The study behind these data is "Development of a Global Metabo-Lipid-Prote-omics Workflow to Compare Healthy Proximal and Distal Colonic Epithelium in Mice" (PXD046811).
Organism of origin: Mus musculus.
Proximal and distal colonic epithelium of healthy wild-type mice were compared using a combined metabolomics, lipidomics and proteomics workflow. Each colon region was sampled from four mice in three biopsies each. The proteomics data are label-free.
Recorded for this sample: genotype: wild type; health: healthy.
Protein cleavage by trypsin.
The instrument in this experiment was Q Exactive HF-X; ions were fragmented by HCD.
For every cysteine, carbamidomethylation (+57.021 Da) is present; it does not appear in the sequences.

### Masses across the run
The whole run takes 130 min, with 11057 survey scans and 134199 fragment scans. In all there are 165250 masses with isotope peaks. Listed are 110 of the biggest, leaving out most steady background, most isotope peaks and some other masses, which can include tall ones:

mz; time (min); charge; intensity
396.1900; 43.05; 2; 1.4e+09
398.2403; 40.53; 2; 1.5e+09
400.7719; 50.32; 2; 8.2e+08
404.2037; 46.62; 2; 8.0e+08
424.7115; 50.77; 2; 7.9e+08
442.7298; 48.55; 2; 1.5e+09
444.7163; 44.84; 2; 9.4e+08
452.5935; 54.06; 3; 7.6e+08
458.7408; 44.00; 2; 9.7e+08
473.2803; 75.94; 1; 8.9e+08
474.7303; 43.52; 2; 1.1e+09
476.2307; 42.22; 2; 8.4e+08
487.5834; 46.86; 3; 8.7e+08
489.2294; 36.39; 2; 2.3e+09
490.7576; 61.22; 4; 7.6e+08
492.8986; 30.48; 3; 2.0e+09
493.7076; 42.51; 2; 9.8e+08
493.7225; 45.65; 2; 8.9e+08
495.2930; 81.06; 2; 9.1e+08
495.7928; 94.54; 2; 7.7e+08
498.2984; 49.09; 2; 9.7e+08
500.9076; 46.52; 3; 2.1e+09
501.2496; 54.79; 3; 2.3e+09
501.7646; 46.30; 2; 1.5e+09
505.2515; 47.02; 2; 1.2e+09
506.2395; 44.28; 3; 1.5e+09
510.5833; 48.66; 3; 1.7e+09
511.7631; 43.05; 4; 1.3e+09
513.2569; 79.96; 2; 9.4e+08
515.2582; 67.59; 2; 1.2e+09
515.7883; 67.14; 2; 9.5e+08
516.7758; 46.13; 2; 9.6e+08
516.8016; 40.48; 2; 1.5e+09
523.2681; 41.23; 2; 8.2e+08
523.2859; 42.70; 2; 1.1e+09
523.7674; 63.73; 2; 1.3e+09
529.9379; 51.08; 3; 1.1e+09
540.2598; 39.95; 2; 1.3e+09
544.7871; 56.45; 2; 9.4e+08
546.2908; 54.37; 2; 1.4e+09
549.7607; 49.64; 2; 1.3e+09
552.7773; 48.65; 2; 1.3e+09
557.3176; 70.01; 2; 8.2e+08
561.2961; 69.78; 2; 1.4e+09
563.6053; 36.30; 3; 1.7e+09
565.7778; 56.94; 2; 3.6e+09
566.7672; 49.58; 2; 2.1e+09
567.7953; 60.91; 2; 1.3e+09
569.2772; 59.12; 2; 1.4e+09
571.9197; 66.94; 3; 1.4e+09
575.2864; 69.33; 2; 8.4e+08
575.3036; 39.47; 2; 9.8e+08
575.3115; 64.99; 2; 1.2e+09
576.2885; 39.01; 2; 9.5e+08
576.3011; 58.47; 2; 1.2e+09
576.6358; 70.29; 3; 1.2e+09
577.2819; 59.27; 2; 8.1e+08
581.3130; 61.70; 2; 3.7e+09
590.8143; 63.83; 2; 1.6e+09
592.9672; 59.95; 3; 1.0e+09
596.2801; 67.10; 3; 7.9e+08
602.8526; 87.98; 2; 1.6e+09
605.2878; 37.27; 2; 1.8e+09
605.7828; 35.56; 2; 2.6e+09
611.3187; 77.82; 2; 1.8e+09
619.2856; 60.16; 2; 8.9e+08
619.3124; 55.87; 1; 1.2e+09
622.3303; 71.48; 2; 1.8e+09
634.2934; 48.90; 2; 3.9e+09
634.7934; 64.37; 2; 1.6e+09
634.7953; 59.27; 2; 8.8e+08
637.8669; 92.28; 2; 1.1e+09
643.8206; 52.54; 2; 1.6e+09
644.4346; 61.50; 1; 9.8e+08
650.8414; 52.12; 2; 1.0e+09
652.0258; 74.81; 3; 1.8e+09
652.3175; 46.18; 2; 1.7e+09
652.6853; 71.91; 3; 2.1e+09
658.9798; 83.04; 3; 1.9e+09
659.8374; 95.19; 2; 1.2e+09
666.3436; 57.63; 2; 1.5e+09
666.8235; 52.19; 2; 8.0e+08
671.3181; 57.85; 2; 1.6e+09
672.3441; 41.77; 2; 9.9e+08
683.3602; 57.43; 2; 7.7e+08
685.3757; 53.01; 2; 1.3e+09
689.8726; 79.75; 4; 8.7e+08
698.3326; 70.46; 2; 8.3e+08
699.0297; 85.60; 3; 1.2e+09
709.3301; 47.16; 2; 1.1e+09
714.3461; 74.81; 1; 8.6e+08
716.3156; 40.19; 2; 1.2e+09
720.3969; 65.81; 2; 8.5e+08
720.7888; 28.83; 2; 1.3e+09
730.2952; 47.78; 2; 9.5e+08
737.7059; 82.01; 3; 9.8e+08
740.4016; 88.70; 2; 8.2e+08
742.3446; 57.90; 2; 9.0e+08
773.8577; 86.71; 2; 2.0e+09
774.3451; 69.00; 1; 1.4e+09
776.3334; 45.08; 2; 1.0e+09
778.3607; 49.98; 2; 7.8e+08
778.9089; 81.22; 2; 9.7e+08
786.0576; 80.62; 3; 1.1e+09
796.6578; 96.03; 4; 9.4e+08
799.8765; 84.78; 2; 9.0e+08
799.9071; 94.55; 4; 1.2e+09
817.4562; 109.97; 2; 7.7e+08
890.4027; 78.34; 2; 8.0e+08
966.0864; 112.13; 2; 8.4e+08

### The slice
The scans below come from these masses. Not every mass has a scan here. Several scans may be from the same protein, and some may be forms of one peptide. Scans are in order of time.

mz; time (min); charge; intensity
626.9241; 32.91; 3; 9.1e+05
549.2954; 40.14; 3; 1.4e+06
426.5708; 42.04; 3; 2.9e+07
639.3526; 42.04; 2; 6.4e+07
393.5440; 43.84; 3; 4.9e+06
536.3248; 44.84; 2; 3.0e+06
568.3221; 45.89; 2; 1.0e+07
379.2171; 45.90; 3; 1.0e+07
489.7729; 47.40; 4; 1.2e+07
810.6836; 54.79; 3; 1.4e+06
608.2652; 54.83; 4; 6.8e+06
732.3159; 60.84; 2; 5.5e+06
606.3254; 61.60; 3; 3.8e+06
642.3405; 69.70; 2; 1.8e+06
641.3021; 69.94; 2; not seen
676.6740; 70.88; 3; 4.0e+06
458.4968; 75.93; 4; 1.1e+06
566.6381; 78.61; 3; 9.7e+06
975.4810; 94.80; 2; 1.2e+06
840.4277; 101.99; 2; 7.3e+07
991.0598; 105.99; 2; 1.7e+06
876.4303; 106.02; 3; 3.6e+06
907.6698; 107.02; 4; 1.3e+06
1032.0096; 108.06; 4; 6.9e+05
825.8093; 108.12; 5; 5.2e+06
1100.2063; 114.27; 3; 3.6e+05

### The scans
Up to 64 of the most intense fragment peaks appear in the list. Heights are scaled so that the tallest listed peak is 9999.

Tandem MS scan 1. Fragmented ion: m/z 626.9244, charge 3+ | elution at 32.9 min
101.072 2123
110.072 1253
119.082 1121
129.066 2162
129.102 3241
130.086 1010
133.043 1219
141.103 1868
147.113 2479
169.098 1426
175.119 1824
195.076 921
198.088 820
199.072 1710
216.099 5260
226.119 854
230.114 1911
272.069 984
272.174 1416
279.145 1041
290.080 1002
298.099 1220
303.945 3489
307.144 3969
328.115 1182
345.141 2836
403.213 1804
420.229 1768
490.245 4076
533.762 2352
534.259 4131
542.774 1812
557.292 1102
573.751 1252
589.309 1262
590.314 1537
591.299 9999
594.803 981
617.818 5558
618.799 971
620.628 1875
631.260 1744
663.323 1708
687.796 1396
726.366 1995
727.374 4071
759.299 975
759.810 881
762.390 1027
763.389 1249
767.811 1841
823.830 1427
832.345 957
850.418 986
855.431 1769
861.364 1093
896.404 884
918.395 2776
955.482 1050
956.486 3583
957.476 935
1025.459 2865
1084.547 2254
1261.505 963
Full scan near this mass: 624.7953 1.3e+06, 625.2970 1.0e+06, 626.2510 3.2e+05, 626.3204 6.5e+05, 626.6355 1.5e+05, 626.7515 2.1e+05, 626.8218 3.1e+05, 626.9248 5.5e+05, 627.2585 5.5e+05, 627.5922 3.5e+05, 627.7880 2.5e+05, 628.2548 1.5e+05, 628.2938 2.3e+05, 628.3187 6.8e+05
Candidates, best first:
#1 TNECLDNNGGCSHICK, probability 0.99
Annotated peaks: [(110.07, "immonium H"), (129.10, "y1-H2O+"), (130.09, "y1-NH3+"), (133.04, "immonium C(cam)"), (147.11, "y1+"), (198.09, "b2-H2O+"), (199.07, "b2-NH3+"), (216.10, "b2+"), (279.15, "y4++"), (307.14, "y2+"), (328.12, "b3-NH3+"), (345.14, "b3+"), (420.23, "y3+"), (557.29, "y4+"), (573.75, "y10++"), (631.26, "y11++"), (687.80, "y12++"), (759.30, "y13-NH3++"), (767.81, "y13++"), (823.83, "y14-NH3++"), (832.35, "y14++"), (861.36, "y7+"), (918.40, "y8+"), (1261.51, "y11+")]

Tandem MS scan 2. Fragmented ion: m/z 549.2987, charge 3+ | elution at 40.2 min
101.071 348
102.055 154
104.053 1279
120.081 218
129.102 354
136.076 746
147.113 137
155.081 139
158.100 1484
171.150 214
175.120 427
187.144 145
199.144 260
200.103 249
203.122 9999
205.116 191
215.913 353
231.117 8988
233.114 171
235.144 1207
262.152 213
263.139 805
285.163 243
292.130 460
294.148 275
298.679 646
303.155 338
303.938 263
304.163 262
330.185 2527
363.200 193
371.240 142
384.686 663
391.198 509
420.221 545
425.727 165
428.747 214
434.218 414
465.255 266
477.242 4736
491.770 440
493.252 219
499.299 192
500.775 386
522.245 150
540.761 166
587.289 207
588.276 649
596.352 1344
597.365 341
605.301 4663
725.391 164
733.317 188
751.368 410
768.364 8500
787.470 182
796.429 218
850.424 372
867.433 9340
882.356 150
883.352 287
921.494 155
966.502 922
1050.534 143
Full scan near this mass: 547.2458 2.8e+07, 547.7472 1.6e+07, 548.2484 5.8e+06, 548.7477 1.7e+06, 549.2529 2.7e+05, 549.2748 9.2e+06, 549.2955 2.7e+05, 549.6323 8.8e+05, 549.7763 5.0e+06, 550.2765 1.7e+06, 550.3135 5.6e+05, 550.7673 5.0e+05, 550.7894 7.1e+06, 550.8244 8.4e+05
Candidates, best first:
#1 ARQPGSPGVAEPGAPVR, probability 0.90
Annotated peaks: [(101.07, "immonium Q"), (102.06, "immonium E"), (175.12, "y1+"), (298.68, "y6++"), (363.20, "y7++"), (371.24, "y3+"), (425.73, "b9++"), (493.25, "b5-NH3+"), (499.30, "y5+"), (596.35, "y6+"), (725.39, "y7+"), (796.43, "y8+"), (921.49, "b10+"), (1050.53, "b11+")]
Likely interfering peptide: MVVYQGGTSR, charge 2, m/z 549.27; its peaks: b2+ 231.12, y2+ 262.15, b3+ 330.19, y4+ 420.22, y5+ 477.24, y6+ 605.30, y7+ 768.36, y8+ 867.43, y9+ 966.50

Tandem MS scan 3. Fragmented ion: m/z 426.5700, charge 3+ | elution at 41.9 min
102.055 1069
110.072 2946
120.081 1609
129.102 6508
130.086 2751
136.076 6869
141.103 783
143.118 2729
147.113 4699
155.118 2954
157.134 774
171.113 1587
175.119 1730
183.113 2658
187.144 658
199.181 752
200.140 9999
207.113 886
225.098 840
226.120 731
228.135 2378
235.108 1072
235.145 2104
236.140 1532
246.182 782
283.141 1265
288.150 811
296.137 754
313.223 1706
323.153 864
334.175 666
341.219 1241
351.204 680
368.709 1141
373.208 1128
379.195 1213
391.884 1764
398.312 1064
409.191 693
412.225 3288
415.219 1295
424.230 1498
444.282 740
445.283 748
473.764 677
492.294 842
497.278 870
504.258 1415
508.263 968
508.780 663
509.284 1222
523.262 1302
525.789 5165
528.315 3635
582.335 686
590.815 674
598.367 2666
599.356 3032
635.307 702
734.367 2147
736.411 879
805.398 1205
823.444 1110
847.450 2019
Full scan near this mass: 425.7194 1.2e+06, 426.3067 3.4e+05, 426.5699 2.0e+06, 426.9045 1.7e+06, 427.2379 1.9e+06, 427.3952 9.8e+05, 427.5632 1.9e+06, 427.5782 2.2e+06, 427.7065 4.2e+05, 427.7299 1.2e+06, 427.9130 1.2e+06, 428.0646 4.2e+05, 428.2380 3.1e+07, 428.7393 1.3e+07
Candidates, best first:
#1 NLGGISHAPNAVK, probability 0.99
Annotated peaks: [(110.07, "immonium H"), (129.10, "y1-H2O+"), (130.09, "y1-NH3+"), (143.12, "int LG-CO"), (147.11, "y1+"), (171.11, "int LG"), (200.14, "a2+"), (225.10, "int SH"), (228.14, "b2+"), (246.18, "y2+"), (283.14, "int APN"), (296.14, "int SHA"), (341.22, "int LGGI"), (368.71, "y7++"), (412.23, "y8++"), (415.22, "b9-H2O++"), (424.23, "b9++"), (497.28, "y10++"), (525.79, "y11++"), (528.32, "y5+"), (582.34, "y12++"), (599.36, "y6+"), (736.41, "y7+"), (823.44, "y8+"), (847.45, "b9+")]

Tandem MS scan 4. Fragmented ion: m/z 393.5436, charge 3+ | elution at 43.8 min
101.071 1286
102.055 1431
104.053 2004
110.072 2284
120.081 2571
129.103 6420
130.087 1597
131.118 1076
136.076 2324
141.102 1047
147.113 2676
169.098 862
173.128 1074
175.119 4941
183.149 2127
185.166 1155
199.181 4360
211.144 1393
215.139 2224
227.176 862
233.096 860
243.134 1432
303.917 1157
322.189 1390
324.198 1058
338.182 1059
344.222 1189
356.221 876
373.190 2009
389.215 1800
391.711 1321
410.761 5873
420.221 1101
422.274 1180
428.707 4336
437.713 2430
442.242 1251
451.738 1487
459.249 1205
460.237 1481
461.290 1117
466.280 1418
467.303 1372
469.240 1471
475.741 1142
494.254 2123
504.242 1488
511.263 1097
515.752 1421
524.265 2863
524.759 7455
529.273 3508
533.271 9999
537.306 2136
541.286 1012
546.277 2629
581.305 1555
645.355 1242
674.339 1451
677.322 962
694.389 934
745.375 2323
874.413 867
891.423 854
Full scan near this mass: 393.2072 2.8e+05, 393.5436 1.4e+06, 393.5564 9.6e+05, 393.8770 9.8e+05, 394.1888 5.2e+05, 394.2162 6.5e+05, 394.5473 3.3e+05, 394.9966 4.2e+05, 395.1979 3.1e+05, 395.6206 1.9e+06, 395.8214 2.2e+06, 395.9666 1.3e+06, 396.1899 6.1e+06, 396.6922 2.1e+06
Candidates, best first:
#1 LQNELDKYR, probability 0.99
Annotated peaks: [(101.07, "immonium Q"), (102.06, "immonium E"), (136.08, "immonium Y"), (175.12, "y1+"), (338.18, "y2+"), (460.24, "y7-H2O++"), (466.28, "y3+"), (469.24, "y7++"), (524.27, "y8-H2O++"), (524.76, "y8-NH3++"), (533.27, "y8++"), (581.31, "y4+"), (694.39, "y5+")]

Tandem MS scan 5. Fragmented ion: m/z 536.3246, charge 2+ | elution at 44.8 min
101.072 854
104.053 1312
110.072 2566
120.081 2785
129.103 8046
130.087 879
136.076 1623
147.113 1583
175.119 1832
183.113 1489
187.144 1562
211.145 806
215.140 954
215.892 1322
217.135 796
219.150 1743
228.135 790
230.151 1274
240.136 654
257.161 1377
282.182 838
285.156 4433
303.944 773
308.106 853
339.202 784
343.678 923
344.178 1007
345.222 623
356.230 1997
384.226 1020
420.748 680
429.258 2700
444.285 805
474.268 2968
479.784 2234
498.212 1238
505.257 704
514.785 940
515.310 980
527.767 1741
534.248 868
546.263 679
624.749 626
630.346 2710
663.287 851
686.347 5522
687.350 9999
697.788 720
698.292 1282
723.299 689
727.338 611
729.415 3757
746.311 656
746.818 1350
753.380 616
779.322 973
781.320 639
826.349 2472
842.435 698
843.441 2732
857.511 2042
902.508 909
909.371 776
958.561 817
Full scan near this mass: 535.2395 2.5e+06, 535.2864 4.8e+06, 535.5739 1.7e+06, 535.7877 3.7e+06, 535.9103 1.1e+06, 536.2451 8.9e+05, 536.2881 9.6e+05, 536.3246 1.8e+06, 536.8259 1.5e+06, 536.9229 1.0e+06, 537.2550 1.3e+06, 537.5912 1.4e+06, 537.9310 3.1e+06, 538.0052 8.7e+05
Candidates, best first:
#1 ITKVDAPSLK, probability 0.99
Annotated peaks: [(129.10, "y1-H2O+"), (130.09, "y1-NH3+"), (147.11, "y1+"), (187.14, "a2+"), (215.14, "b2+"), (420.75, "y8-NH3++"), (429.26, "y8++"), (444.29, "y4+"), (479.78, "y9++"), (630.35, "y6+"), (729.42, "y7+"), (857.51, "y8+"), (958.56, "y9+")]
Likely interfering peptide: GAVGVPDTPTR, charge 2, m/z 535.29; its peaks: y1+ 175.12, b3+ 228.14, b4+ 285.16, b5+ 384.23, y4+ 474.27, y6+ 686.35, y8+ 842.44

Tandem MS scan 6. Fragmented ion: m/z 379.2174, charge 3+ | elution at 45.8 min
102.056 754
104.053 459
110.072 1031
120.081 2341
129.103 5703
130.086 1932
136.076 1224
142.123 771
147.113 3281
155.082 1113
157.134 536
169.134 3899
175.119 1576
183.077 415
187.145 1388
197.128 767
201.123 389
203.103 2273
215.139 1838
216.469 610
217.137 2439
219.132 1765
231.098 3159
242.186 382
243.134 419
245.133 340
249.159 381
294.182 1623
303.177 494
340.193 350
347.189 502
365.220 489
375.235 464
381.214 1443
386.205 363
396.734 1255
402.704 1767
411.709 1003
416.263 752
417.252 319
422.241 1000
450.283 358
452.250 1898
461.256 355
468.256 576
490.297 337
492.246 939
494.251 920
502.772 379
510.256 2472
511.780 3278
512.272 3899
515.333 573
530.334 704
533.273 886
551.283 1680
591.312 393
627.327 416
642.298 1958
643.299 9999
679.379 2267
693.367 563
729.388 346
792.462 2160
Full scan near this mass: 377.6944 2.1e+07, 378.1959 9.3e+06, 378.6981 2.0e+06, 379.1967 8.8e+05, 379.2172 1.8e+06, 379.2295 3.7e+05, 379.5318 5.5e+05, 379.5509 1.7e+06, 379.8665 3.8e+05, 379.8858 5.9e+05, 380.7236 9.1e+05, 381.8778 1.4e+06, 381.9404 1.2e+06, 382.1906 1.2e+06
Candidates, best first:
#1 ITEIKEGAFK, probability 0.99
Annotated peaks: [(102.06, "immonium E"), (120.08, "immonium F"), (129.10, "y1-H2O+"), (130.09, "y1-NH3+"), (147.11, "y1+"), (187.15, "a2+"), (197.13, "b2-H2O+"), (215.14, "b2+"), (294.18, "y2+"), (340.19, "y6++"), (365.22, "y3+"), (386.21, "int KEGA"), (396.73, "y7++"), (422.24, "y4+"), (452.25, "y8-H2O++"), (461.26, "y8++"), (502.77, "y9-H2O++"), (511.78, "y9++"), (533.27, "y5-H2O+"), (551.28, "y5+"), (679.38, "y6+"), (792.46, "y7+")]

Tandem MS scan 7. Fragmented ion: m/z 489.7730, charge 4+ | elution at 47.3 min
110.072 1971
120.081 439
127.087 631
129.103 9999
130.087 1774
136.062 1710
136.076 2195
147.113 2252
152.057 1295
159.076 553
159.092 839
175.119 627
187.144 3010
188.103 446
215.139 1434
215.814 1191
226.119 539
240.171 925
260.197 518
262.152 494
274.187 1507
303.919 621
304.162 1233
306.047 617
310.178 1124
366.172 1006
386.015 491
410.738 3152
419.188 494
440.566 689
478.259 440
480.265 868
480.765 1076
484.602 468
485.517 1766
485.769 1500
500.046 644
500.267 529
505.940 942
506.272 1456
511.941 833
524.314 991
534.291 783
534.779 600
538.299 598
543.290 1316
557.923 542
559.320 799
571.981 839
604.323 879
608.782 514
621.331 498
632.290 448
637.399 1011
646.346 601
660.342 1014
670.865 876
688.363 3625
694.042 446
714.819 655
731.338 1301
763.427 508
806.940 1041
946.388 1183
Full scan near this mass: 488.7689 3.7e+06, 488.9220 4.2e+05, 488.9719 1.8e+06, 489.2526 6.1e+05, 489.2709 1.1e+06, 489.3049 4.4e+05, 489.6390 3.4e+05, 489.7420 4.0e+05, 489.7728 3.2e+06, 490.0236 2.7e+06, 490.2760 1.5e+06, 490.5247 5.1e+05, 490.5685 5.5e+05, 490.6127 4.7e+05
Candidates, best first:
#1 KNTSSNRPLSPHLTIYK, probability 0.99
Annotated peaks: [(110.07, "immonium H"), (129.10, "y1-H2O+"), (130.09, "y1-NH3+"), (136.08, "immonium Y"), (147.11, "y1+"), (226.12, "b2-NH3+"), (310.18, "y2+"), (440.57, "b12+++"), (478.26, "b13+++"), (485.52, "prec-NH3++++"), (485.77, "prec-NH3++++ 13C"), (511.94, "b14+++"), (524.31, "y4+"), (534.29, "b10-H2O++"), (534.78, "b10-NH3++"), (538.30, "y14+++"), (543.29, "b10++"), (571.98, "y15+++"), (632.29, "b6+"), (637.40, "y5+"), (660.34, "b12++"), (763.43, "y13++"), (806.94, "y14++")]

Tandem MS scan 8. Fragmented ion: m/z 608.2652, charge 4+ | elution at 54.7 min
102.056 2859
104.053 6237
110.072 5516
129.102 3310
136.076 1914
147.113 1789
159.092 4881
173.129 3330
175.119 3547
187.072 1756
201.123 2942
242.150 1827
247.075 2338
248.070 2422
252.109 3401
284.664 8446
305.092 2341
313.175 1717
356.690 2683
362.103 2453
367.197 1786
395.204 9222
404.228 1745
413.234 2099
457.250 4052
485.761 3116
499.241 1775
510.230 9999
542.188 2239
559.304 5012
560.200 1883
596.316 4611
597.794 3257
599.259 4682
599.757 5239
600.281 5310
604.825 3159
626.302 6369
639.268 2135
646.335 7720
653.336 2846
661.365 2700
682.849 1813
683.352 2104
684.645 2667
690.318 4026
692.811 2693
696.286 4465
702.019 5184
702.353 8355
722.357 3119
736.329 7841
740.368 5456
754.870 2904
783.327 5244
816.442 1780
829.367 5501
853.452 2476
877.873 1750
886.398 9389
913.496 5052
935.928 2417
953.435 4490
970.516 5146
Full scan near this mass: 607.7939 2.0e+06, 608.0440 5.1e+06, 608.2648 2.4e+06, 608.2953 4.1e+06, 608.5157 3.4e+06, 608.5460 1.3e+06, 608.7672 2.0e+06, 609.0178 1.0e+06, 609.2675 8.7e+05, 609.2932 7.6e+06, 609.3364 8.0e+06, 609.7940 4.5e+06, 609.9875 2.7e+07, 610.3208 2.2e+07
Candidates, best first:
#1 MDDPTVNWSNERYEECKEK, probability 0.90
Annotated peaks: [(102.06, "immonium E"), (104.05, "immonium M"), (129.10, "y1-H2O+"), (136.08, "immonium Y"), (147.11, "y1+"), (159.09, "immonium W"), (247.08, "b2+"), (362.10, "b3+"), (542.19, "b5-H2O+"), (560.20, "b5+"), (690.32, "y16+++"), (692.81, "y10++"), (736.33, "y11++"), (829.37, "y12++"), (877.87, "y13-NH3++"), (886.40, "y13++"), (935.93, "y14++")]

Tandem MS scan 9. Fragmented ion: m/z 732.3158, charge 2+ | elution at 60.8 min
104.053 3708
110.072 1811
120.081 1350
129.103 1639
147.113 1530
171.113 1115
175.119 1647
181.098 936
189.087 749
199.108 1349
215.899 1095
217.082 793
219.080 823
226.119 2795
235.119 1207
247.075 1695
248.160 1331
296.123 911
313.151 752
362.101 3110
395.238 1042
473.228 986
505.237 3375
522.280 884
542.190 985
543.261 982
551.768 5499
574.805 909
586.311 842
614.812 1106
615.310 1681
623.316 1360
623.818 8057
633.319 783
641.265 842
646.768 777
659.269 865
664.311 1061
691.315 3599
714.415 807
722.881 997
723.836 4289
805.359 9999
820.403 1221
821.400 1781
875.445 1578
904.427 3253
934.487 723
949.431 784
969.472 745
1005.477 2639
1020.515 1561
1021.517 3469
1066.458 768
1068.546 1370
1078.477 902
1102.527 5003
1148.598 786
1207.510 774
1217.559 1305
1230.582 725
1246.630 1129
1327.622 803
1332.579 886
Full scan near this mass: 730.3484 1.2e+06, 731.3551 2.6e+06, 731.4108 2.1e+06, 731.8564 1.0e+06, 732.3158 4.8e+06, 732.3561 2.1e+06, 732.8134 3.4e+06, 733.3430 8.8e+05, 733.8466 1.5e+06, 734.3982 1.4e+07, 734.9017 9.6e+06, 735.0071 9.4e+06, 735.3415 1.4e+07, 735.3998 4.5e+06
Candidates, best first:
#1 MDDPTVNWSNER, probability 0.99
Annotated peaks: [(104.05, "immonium M"), (171.11, "int PT-CO"), (175.12, "y1+"), (181.10, "int PT-H2O"), (199.11, "int PT"), (219.08, "a2+"), (247.08, "b2+"), (362.10, "b3+"), (505.24, "y4+"), (542.19, "b5-H2O+"), (551.77, "y9++"), (641.27, "b6-H2O+"), (659.27, "b6+"), (691.32, "y5+"), (805.36, "y6+"), (904.43, "y7+"), (1005.48, "y8+"), (1102.53, "y9+"), (1217.56, "y10+"), (1332.58, "y11+")]

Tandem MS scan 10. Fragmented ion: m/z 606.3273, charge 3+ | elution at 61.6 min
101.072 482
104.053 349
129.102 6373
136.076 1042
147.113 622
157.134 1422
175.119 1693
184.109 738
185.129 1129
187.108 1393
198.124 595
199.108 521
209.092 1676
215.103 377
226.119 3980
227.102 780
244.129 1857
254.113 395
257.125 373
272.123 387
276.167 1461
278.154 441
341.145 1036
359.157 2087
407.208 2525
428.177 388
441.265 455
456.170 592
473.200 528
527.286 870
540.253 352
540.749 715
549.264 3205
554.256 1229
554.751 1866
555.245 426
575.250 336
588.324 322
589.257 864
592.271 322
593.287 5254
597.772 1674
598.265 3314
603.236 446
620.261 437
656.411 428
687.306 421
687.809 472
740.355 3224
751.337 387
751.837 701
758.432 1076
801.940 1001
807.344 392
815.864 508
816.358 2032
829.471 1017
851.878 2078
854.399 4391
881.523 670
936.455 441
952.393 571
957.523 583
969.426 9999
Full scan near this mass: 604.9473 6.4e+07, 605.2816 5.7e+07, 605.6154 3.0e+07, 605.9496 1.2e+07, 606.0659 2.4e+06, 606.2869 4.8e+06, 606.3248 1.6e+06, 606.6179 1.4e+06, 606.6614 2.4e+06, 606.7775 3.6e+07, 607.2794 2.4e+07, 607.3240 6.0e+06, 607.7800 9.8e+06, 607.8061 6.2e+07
Candidates, best first:
#1 DVNERPPQPQASIPLR, probability 0.90
Annotated peaks: [(101.07, "immonium Q"), (175.12, "y1+"), (187.11, "a2+"), (215.10, "b2+"), (441.27, "y8++"), (656.41, "y6+"), (801.94, "y14++"), (881.52, "y8+"), (936.46, "b8+")]
Likely interfering peptide: DKDNFWMTR, charge 2, m/z 606.78; its peaks: b2+ 244.13, y2+ 276.17, b3+ 359.16, y3+ 407.21, b4+ 473.20, y4+ 593.29, y5+ 740.36, y6+ 854.40, y7+ 969.43

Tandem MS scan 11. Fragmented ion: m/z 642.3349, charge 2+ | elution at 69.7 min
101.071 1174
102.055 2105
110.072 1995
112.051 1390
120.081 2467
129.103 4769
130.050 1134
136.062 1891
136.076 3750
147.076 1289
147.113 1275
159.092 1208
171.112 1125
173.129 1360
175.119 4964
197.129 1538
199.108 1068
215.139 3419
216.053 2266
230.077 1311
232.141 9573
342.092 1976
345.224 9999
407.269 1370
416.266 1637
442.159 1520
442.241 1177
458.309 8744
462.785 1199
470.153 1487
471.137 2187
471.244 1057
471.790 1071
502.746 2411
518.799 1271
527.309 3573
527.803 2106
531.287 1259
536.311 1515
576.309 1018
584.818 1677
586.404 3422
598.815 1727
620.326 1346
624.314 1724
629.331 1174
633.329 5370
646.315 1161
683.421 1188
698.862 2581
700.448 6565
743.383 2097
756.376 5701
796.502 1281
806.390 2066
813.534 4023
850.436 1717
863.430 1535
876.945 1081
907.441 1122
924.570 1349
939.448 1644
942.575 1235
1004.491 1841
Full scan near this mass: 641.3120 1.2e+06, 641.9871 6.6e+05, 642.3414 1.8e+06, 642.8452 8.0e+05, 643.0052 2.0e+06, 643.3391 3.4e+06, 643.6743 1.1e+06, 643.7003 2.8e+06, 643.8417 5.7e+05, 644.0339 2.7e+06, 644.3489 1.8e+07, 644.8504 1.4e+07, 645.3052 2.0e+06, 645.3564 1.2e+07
Candidates, best first:
#1 N[-17.0265]DEELNKLLGR, probability 0.60
#2 anything else, probability 0.40
Annotated peaks: [(102.06, "immonium E"), (171.11, "int LG"), (175.12, "y1+"), (232.14, "y2+"), (342.09, "b3+"), (345.22, "y3+"), (407.27, "y7++"), (458.31, "y4+"), (462.79, "y8-H2O++"), (471.14, "b4+"), (471.79, "y8++"), (527.31, "y9-H2O++"), (527.80, "y9-NH3++"), (536.31, "y9++"), (584.82, "y10-H2O++"), (586.40, "y5+"), (633.33, "prec-H2O++"), (683.42, "y6-NH3+"), (700.45, "y6+"), (796.50, "y7-NH3+"), (813.53, "y7+"), (924.57, "y8-H2O+"), (939.45, "b8+"), (942.58, "y8+")]

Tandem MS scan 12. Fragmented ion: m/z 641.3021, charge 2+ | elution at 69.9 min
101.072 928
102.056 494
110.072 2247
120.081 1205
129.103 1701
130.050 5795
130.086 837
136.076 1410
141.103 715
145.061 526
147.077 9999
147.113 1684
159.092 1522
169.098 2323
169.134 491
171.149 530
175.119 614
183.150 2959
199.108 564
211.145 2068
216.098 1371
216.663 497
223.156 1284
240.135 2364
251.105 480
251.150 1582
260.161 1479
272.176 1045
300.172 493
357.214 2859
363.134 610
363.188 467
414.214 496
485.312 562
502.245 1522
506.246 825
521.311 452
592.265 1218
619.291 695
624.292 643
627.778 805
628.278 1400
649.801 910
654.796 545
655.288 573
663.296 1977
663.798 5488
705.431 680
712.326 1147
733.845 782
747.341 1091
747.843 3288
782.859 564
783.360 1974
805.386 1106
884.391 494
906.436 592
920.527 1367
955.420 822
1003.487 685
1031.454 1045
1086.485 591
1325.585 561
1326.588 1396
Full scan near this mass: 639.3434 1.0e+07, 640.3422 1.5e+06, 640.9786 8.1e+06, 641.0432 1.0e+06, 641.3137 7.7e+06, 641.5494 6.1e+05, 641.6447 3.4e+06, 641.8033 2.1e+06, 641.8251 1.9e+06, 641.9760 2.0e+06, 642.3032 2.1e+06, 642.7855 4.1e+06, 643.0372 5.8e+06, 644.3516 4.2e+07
Candidates, best first:
#1 HLCFVFDSEK, probability 0.90
Annotated peaks: [(102.06, "immonium E"), (110.07, "immonium H"), (120.08, "immonium F"), (129.10, "y1-H2O+"), (130.09, "y1-NH3+"), (147.11, "y1+"), (223.16, "a2+"), (251.15, "b2+"), (363.19, "y3+"), (1031.45, "y8+")]

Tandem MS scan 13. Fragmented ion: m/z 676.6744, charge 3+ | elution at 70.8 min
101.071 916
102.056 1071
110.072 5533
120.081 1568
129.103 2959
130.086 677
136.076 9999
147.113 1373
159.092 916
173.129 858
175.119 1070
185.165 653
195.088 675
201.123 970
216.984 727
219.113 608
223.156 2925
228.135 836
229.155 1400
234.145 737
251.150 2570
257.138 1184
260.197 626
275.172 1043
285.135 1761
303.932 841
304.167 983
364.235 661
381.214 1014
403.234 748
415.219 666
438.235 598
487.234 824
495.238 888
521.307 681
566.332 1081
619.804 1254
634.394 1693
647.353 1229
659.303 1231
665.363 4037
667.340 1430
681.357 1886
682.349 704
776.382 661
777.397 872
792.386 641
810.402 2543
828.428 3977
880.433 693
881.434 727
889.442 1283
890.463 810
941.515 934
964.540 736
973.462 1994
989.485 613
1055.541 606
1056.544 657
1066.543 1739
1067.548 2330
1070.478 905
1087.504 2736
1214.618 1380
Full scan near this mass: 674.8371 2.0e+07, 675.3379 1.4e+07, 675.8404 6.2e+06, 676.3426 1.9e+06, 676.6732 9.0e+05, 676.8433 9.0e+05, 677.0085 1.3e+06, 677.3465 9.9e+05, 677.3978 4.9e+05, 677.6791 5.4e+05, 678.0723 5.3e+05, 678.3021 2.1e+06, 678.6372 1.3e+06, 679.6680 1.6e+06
Candidates, best first:
#1 HIIATEYLNYEDGKFSK, probability 0.99
Annotated peaks: [(102.06, "immonium E"), (110.07, "immonium H"), (120.08, "immonium F"), (129.10, "y1-H2O+"), (130.09, "y1-NH3+"), (136.08, "immonium Y"), (147.11, "y1+"), (223.16, "a2+"), (228.14, "int LN"), (234.15, "y2+"), (251.15, "b2+"), (364.24, "b3+"), (381.21, "y3+"), (415.22, "int IATE"), (487.23, "y8++"), (566.33, "y5+"), (647.35, "b6-H2O+"), (665.36, "b6+"), (681.36, "y6+"), (792.39, "y7-H2O+"), (810.40, "y7+"), (828.43, "b7+"), (880.43, "y15-H2O++"), (889.44, "y15++"), (941.52, "b8+"), (973.46, "y8+"), (1055.54, "b9+"), (1056.54, "b9+ 13C"), (1070.48, "y9-NH3+"), (1087.50, "y9+")]

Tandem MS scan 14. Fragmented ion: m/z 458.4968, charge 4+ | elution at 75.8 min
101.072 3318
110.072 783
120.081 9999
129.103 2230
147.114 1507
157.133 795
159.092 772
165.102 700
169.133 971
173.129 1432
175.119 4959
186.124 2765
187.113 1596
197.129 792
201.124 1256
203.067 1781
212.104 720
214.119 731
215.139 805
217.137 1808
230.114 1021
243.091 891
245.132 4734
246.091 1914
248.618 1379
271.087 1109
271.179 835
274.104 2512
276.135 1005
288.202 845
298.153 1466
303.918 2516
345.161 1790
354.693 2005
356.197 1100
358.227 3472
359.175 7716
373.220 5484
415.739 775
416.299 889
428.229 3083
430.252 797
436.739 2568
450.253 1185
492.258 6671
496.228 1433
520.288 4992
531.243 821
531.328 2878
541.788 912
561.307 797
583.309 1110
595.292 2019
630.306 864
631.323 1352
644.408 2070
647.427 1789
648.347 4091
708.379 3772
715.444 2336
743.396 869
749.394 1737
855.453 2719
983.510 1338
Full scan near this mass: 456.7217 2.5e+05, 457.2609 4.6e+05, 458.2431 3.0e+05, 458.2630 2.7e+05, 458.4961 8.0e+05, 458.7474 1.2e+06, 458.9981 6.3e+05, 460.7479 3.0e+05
Candidates, best first:
#1 SRHDVLFQVTQFPTR, probability 0.99
Annotated peaks: [(101.07, "immonium Q"), (110.07, "immonium H"), (120.08, "immonium F"), (173.13, "int VT-CO"), (175.12, "y1+"), (187.11, "y3++"), (201.12, "int VT"), (212.10, "int TQ-H2O"), (230.11, "int TQ"), (248.62, "b4++"), (276.14, "int FQ"), (298.15, "b5++"), (354.69, "b6++"), (356.20, "y3-NH3+"), (373.22, "y3+"), (428.23, "b7++"), (436.74, "y14++++"), (492.26, "b8++"), (496.23, "b4+"), (520.29, "y4+"), (541.79, "b9++"), (583.31, "b10-H2O++"), (595.29, "b5+"), (631.32, "y5-NH3+"), (648.35, "y5+"), (708.38, "b6+"), (749.39, "y6+"), (855.45, "b7+"), (983.51, "b8+")]

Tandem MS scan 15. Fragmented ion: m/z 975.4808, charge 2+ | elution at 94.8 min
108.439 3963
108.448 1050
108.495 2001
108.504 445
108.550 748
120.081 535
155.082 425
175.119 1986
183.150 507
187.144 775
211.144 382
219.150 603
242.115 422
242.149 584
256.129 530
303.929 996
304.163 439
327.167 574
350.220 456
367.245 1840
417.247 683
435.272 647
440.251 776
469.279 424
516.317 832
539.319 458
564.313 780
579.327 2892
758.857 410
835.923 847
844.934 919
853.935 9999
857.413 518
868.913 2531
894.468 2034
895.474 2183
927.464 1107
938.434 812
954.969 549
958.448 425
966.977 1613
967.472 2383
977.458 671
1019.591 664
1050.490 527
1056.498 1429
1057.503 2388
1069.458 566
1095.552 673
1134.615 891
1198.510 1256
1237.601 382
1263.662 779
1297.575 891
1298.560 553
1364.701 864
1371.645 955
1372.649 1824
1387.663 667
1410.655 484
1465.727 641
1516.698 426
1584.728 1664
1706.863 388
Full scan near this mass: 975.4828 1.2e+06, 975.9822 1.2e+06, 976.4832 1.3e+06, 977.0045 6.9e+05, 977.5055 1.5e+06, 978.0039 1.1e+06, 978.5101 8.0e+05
Candidates, best first:
#1 PIRPDLSDAEYEELFR, probability 0.90
Annotated peaks: [(120.08, "immonium F"), (175.12, "y1+"), (183.15, "a2+"), (211.14, "b2+"), (350.22, "b3-NH3+"), (367.25, "b3+"), (435.27, "y3+"), (564.31, "y4+"), (579.33, "b5+"), (894.47, "b8+"), (895.47, "b8+ 13C"), (966.98, "prec-NH3++"), (967.47, "prec-NH3++ 13C"), (1056.50, "y8+"), (1371.65, "y11+")]

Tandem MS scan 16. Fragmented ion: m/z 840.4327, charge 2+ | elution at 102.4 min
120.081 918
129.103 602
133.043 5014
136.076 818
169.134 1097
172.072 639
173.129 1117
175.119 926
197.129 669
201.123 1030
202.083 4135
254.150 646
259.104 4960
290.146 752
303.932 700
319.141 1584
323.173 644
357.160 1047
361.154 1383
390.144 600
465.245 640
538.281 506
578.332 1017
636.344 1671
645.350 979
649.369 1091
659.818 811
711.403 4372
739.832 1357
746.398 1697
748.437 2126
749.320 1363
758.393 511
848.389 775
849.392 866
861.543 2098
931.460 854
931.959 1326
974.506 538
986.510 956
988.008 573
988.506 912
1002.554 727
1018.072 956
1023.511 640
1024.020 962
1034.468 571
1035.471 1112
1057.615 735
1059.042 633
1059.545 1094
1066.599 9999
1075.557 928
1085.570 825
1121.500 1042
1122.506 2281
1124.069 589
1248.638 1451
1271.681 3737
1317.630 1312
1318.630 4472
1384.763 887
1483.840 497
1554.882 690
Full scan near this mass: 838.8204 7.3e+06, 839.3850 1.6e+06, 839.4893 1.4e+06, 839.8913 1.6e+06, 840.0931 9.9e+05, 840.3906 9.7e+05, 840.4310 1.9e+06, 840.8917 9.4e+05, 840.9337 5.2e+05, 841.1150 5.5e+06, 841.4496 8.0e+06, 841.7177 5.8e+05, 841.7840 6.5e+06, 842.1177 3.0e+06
Candidates, best first:
#1 GNFIYVDIFEGHLR, probability 0.90
Annotated peaks: [(120.08, "immonium F"), (136.08, "immonium Y"), (172.07, "b2+"), (175.12, "y1+"), (319.14, "b3+"), (746.40, "y12-NH3++"), (758.39, "y6+"), (986.51, "y8+"), (1085.57, "y9+"), (1248.64, "y10+")]
Likely interfering peptide: NSGMPPGAAAIAVLPVTLDTPMNRK, charge 3, m/z 841.11; its peaks: b2+ 202.08, b3+ 259.10, b4+ 390.14, y5+ 645.35, y8+ 974.51, y9+ 1075.56, y11+ 1271.68, y12+ 1384.76, y13+ 1483.84

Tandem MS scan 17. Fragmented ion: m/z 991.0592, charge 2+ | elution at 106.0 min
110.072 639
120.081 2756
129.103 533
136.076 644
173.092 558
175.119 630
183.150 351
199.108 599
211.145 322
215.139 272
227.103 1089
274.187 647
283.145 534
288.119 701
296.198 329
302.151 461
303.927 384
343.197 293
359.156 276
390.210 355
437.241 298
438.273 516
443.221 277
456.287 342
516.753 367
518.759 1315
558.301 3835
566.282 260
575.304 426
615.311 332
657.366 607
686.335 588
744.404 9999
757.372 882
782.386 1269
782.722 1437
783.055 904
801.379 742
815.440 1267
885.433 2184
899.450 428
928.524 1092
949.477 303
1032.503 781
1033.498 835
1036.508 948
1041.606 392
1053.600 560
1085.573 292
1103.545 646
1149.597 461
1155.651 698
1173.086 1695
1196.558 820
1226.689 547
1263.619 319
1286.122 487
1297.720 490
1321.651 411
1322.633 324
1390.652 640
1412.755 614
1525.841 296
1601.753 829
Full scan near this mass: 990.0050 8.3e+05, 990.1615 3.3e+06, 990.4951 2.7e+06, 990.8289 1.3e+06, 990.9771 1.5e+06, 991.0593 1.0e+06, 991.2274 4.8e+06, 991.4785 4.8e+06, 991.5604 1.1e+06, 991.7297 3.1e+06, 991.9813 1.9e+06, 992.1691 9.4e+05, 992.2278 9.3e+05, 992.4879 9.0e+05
Candidates, best first:
#1 ITVAALDAANLLASVPASQR, probability 0.99
Annotated peaks: [(175.12, "y1+"), (215.14, "b2+"), (296.20, "b3-H2O+"), (343.20, "int TVAA"), (390.21, "y3+"), (438.27, "b5-H2O+"), (456.29, "b5+"), (558.30, "y5+"), (657.37, "y6+"), (744.40, "y7+"), (815.44, "y8+"), (928.52, "y9+"), (1041.61, "y10+"), (1053.60, "b11+"), (1155.65, "y11+"), (1226.69, "y12+"), (1297.72, "y13+"), (1412.76, "y14+"), (1525.84, "y15+")]
Likely interfering peptide: KEIEDAAQFATADPEPPLEELGYHIYSSDPPFEVR, charge 4, m/z 990.98; its peaks: y2+ 274.19, b6+ 686.34, b7+ 757.37, b8+ 885.43, b9+ 1032.50, y9+ 1033.50, b10+ 1103.55, y10+ 1196.56, b13+ 1390.65

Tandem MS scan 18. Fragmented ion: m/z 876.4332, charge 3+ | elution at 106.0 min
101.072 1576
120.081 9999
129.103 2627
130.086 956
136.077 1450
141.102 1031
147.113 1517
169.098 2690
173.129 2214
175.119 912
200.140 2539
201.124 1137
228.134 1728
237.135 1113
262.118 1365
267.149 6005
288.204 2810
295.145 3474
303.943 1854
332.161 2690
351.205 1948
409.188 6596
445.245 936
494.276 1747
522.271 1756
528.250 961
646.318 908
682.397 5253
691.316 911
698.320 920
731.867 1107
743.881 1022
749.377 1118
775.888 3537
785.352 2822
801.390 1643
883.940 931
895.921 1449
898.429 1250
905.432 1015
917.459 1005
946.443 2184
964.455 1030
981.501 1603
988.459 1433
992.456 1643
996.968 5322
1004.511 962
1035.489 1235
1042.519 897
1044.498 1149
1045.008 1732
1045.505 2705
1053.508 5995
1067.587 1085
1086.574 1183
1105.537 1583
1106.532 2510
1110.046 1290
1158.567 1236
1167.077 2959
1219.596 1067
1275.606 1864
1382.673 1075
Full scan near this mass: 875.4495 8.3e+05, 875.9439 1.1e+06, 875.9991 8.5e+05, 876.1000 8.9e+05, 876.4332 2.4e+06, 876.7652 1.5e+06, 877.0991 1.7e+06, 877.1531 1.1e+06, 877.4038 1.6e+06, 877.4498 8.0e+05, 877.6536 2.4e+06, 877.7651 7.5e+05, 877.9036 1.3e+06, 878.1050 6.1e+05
Candidates, best first:
#1 FFNILTTNTDGKTEFISSMEGFK, probability 0.99
Annotated peaks: [(120.08, "immonium F"), (129.10, "y1-H2O+"), (130.09, "y1-NH3+"), (147.11, "y1+"), (173.13, "int IS-CO"), (200.14, "int NI-CO"), (201.12, "int IS"), (228.13, "int NI"), (262.12, "int FN"), (267.15, "a2+"), (295.15, "b2+"), (351.21, "y3+"), (409.19, "b3+"), (494.28, "a4+"), (522.27, "b4+"), (698.32, "y6+"), (785.35, "y7+"), (895.92, "y16++"), (898.43, "y8+"), (946.44, "y17++"), (988.46, "y18-NH3++"), (996.97, "y18++"), (1044.50, "y19-H2O++"), (1045.01, "y19-H2O++ 13C"), (1045.51, "y9+"), (1053.51, "y19++"), (1110.05, "y20++"), (1167.08, "y21++"), (1275.61, "y11+")]

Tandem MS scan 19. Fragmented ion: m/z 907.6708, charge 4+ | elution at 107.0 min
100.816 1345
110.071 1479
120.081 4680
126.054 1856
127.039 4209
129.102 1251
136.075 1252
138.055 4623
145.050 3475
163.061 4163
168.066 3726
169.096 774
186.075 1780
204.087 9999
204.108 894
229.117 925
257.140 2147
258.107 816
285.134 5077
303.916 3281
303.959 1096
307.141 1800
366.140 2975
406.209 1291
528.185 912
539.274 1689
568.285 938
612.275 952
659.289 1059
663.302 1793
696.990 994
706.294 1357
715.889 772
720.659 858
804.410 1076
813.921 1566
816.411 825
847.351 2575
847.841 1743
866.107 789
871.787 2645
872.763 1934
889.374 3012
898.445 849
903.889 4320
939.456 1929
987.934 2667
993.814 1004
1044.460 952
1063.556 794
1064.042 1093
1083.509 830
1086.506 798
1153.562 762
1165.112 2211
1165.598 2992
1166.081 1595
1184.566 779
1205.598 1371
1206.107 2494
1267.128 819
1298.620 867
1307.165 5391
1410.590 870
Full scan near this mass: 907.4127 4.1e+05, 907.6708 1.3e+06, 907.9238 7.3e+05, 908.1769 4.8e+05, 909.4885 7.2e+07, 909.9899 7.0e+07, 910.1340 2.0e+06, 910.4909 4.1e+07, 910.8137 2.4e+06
Candidates, best first: unknown

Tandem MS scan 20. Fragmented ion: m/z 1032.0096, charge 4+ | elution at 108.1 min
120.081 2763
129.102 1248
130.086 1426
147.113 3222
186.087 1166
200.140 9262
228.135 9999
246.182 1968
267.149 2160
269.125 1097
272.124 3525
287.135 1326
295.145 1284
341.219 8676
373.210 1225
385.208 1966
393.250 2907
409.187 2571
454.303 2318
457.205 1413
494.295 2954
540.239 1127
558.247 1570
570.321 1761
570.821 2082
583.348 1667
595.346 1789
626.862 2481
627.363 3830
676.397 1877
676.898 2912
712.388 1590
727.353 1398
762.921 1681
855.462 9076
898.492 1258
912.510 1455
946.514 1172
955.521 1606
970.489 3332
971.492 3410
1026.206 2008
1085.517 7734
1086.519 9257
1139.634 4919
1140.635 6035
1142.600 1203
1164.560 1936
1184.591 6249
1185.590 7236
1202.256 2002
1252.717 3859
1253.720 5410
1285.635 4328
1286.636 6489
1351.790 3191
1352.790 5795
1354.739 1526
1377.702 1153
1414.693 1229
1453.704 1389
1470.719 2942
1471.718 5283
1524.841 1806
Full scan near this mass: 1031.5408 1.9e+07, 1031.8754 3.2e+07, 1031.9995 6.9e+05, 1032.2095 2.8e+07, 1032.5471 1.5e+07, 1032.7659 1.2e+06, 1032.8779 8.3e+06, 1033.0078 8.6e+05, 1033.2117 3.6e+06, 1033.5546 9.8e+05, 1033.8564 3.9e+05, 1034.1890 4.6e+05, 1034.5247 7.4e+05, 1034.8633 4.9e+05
Compared with scan 18, this peptide measures about 1497.73 Da heavier. Shared peaks include scan 18's b2+, b3+ and y1+.
Candidates, best first:
#1 FFNILTTNTDGKTEFISSMEGFKYPVYAVQWHPEK, probability 0.60
#2 anything else, probability 0.40
Annotated peaks: [(120.08, "immonium F"), (129.10, "y1-H2O+"), (130.09, "y1-NH3+"), (147.11, "y1+"), (267.15, "a2+"), (295.15, "b2+"), (373.21, "y3+"), (409.19, "b3+"), (1470.72, "y25-H2O++")]
Likely interfering peptide: NIILEEGKEILVGDVGQTVDDPYTTFVK, charge 3, m/z 1031.54; its peaks: b2+ 228.14, y2+ 246.18, b3+ 341.22, y3+ 393.25, b4+ 454.30, y4+ 494.30, b5+ 583.35, y5+ 595.35, b6+ 712.39, y7+ 855.46, y8+ 970.49, y9+ 1085.52, b10+ 1139.63, y10+ 1184.59, b11+ 1252.72, y11+ 1285.64, b12+ 1351.79

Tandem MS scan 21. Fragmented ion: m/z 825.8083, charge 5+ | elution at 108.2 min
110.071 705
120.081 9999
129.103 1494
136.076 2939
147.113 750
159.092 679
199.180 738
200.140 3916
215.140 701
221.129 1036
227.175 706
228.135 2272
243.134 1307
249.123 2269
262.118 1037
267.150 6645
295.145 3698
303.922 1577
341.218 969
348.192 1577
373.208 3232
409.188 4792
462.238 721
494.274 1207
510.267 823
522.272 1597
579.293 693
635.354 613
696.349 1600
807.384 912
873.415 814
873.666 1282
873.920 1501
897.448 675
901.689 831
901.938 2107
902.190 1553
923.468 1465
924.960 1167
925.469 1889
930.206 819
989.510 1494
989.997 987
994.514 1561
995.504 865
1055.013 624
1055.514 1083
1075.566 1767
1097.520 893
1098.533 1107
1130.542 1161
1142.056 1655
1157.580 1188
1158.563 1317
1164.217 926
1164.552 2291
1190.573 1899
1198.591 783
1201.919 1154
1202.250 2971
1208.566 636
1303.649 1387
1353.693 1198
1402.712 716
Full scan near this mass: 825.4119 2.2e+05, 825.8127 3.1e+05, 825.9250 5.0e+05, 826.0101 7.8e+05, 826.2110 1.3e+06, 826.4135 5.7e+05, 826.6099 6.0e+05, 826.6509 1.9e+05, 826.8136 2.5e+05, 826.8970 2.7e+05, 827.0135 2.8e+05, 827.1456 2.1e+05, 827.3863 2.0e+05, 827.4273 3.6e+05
Relative to scan 18, this peptide measures about 1497.73 Da heavier. Shared peaks include scan 18's b2+, b3+, b4+ and y1+.
Candidates, best first:
#1 FFNILTTNTDGKTEFISSMEGFKYPVYAVQWHPEK, probability 0.99
Annotated peaks: [(110.07, "immonium H"), (120.08, "immonium F"), (129.10, "y1-H2O+"), (136.08, "immonium Y"), (147.11, "y1+"), (159.09, "immonium W"), (199.18, "int IL-CO"), (200.14, "int NI-CO"), (215.14, "int LT"), (227.18, "int IL"), (228.14, "int NI"), (262.12, "int FN"), (267.15, "a2+"), (295.15, "b2+"), (341.22, "int NIL"), (348.19, "int FIS"), (373.21, "y3+"), (409.19, "b3+"), (462.24, "y7++"), (494.27, "a4+"), (510.27, "y4+"), (522.27, "b4+"), (579.29, "y9++"), (635.35, "b5+"), (696.35, "y5+"), (807.38, "y6-NH3+"), (923.47, "y7+"), (989.51, "y16++"), (994.51, "y8+"), (1055.01, "y17++"), (1055.51, "y17++ 13C"), (1098.53, "y18++"), (1130.54, "y29+++"), (1142.06, "y19++"), (1157.58, "y9+"), (1158.56, "b21-H2O++"), (1164.22, "y30+++"), (1164.55, "y30+++ 13C"), (1198.59, "y20++"), (1201.92, "y31+++"), (1202.25, "y31+++ 13C"), (1353.69, "y11+")]

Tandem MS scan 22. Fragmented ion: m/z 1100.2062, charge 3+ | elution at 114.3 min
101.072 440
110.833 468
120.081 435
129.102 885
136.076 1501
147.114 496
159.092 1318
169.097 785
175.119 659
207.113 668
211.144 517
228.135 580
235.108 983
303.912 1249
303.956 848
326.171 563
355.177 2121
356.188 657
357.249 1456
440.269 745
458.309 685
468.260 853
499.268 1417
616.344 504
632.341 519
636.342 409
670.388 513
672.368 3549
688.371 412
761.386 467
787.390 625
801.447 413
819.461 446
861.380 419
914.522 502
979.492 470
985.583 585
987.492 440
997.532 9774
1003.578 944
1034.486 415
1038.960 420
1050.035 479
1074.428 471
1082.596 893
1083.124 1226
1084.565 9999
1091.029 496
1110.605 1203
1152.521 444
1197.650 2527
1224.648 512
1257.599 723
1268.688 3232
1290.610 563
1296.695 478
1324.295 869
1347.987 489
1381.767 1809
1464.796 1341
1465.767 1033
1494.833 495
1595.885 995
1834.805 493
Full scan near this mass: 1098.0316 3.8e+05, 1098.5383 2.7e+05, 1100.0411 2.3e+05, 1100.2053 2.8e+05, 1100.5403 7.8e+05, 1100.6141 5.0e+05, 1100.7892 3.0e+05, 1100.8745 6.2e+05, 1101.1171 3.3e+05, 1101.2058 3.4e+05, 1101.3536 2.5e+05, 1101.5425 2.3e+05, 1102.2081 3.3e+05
Candidates, best first:
#1 YAYDGEDFIEFNKEIPAWIPLDPAAANTK, probability 0.90
Annotated peaks: [(120.08, "immonium F"), (129.10, "y1-H2O+"), (136.08, "immonium Y"), (147.11, "y1+"), (159.09, "immonium W"), (207.11, "a2+"), (235.11, "b2+"), (326.17, "int PLD"), (355.18, "int PAW"), (468.26, "int IPAW"), (499.27, "y10++"), (672.37, "y7+"), (787.39, "y8+"), (861.38, "b14++"), (997.53, "y10+"), (1074.43, "b9+"), (1110.61, "y11+"), (1296.70, "y12+"), (1464.80, "y14+"), (1834.81, "b15+")]

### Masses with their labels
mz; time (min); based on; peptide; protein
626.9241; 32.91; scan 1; TNECLDNNGGCSHICK; Ldlr
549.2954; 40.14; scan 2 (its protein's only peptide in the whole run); ARQPGSPGVAEPGAPVR; Slc35a3 (rests on one peptide)
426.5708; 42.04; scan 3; NLGGISHAPNAVK; Ggh
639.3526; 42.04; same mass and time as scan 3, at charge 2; NLGGISHAPNAVK; Ggh
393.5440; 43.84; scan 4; LQNELDKYR; Prkg1
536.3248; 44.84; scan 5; ITKVDAPSLK; Dcn
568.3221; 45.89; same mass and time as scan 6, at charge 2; ITEIKEGAFK; Dcn
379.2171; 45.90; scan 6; ITEIKEGAFK; Dcn
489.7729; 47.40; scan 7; KNTSSNRPLSPHLTIYK; Sdhc
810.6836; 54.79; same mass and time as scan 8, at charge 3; MDDPTVNWSNERYEECKEK; Gspt1
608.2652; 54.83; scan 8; MDDPTVNWSNERYEECKEK; Gspt1
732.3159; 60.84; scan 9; MDDPTVNWSNER; Gspt1
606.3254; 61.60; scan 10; DVNERPPQPQASIPLR; Cspg4
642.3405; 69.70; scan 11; N[-17.0265]DEELNKLLGR (uncertain); H2ac4 (or a close relative), if the peptide is right
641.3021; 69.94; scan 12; HLCFVFDSEK; Gulp1
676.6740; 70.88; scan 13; HIIATEYLNYEDGKFSK; Mars1
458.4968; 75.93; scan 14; SRHDVLFQVTQFPTR; Cspg4
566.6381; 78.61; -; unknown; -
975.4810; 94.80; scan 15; PIRPDLSDAEYEELFR; Ggh
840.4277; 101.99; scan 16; GNFIYVDIFEGHLR; Cspg4
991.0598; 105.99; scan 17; ITVAALDAANLLASVPASQR; Cspg4
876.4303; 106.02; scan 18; FFNILTTNTDGKTEFISSMEGFK; Ggh
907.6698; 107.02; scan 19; unknown; -
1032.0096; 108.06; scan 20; FFNILTTNTDGKTEFISSMEGFKYPVYAVQWHPEK (uncertain); Ggh, if the peptide is right
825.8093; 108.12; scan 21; FFNILTTNTDGKTEFISSMEGFKYPVYAVQWHPEK; Ggh
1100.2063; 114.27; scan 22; YAYDGEDFIEFNKEIPAWIPLDPAAANTK; Azgp1

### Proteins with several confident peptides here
- Scans 3, 15, 18 and 21: 4 peptides of Gamma-glutamyl hydrolase (Ggh, Q9Z0L8). These scans cover residues 72-87, 212-246 and 253-265 of its 317 residues. Scan 20 may belong here too.
- Scans 5 and 6: 2 peptides of Decorin (Dcn, P28654). These scans cover residues 88-97 and 228-237 of its 354 residues.
- Scans 8 and 9: 2 peptides of Eukaryotic peptide chain release factor GTP-binding subunit ERF3A (Gspt1, Q8R050). These scans cover residues 359-377 of its 636 residues.
- Scans 10, 14, 16 and 17: 4 peptides of Chondroitin sulfate proteoglycan 4 (Cspg4, Q8VHY0). These scans cover residues 249-262, 1728-1762 and 1832-1847 of its 2327 residues.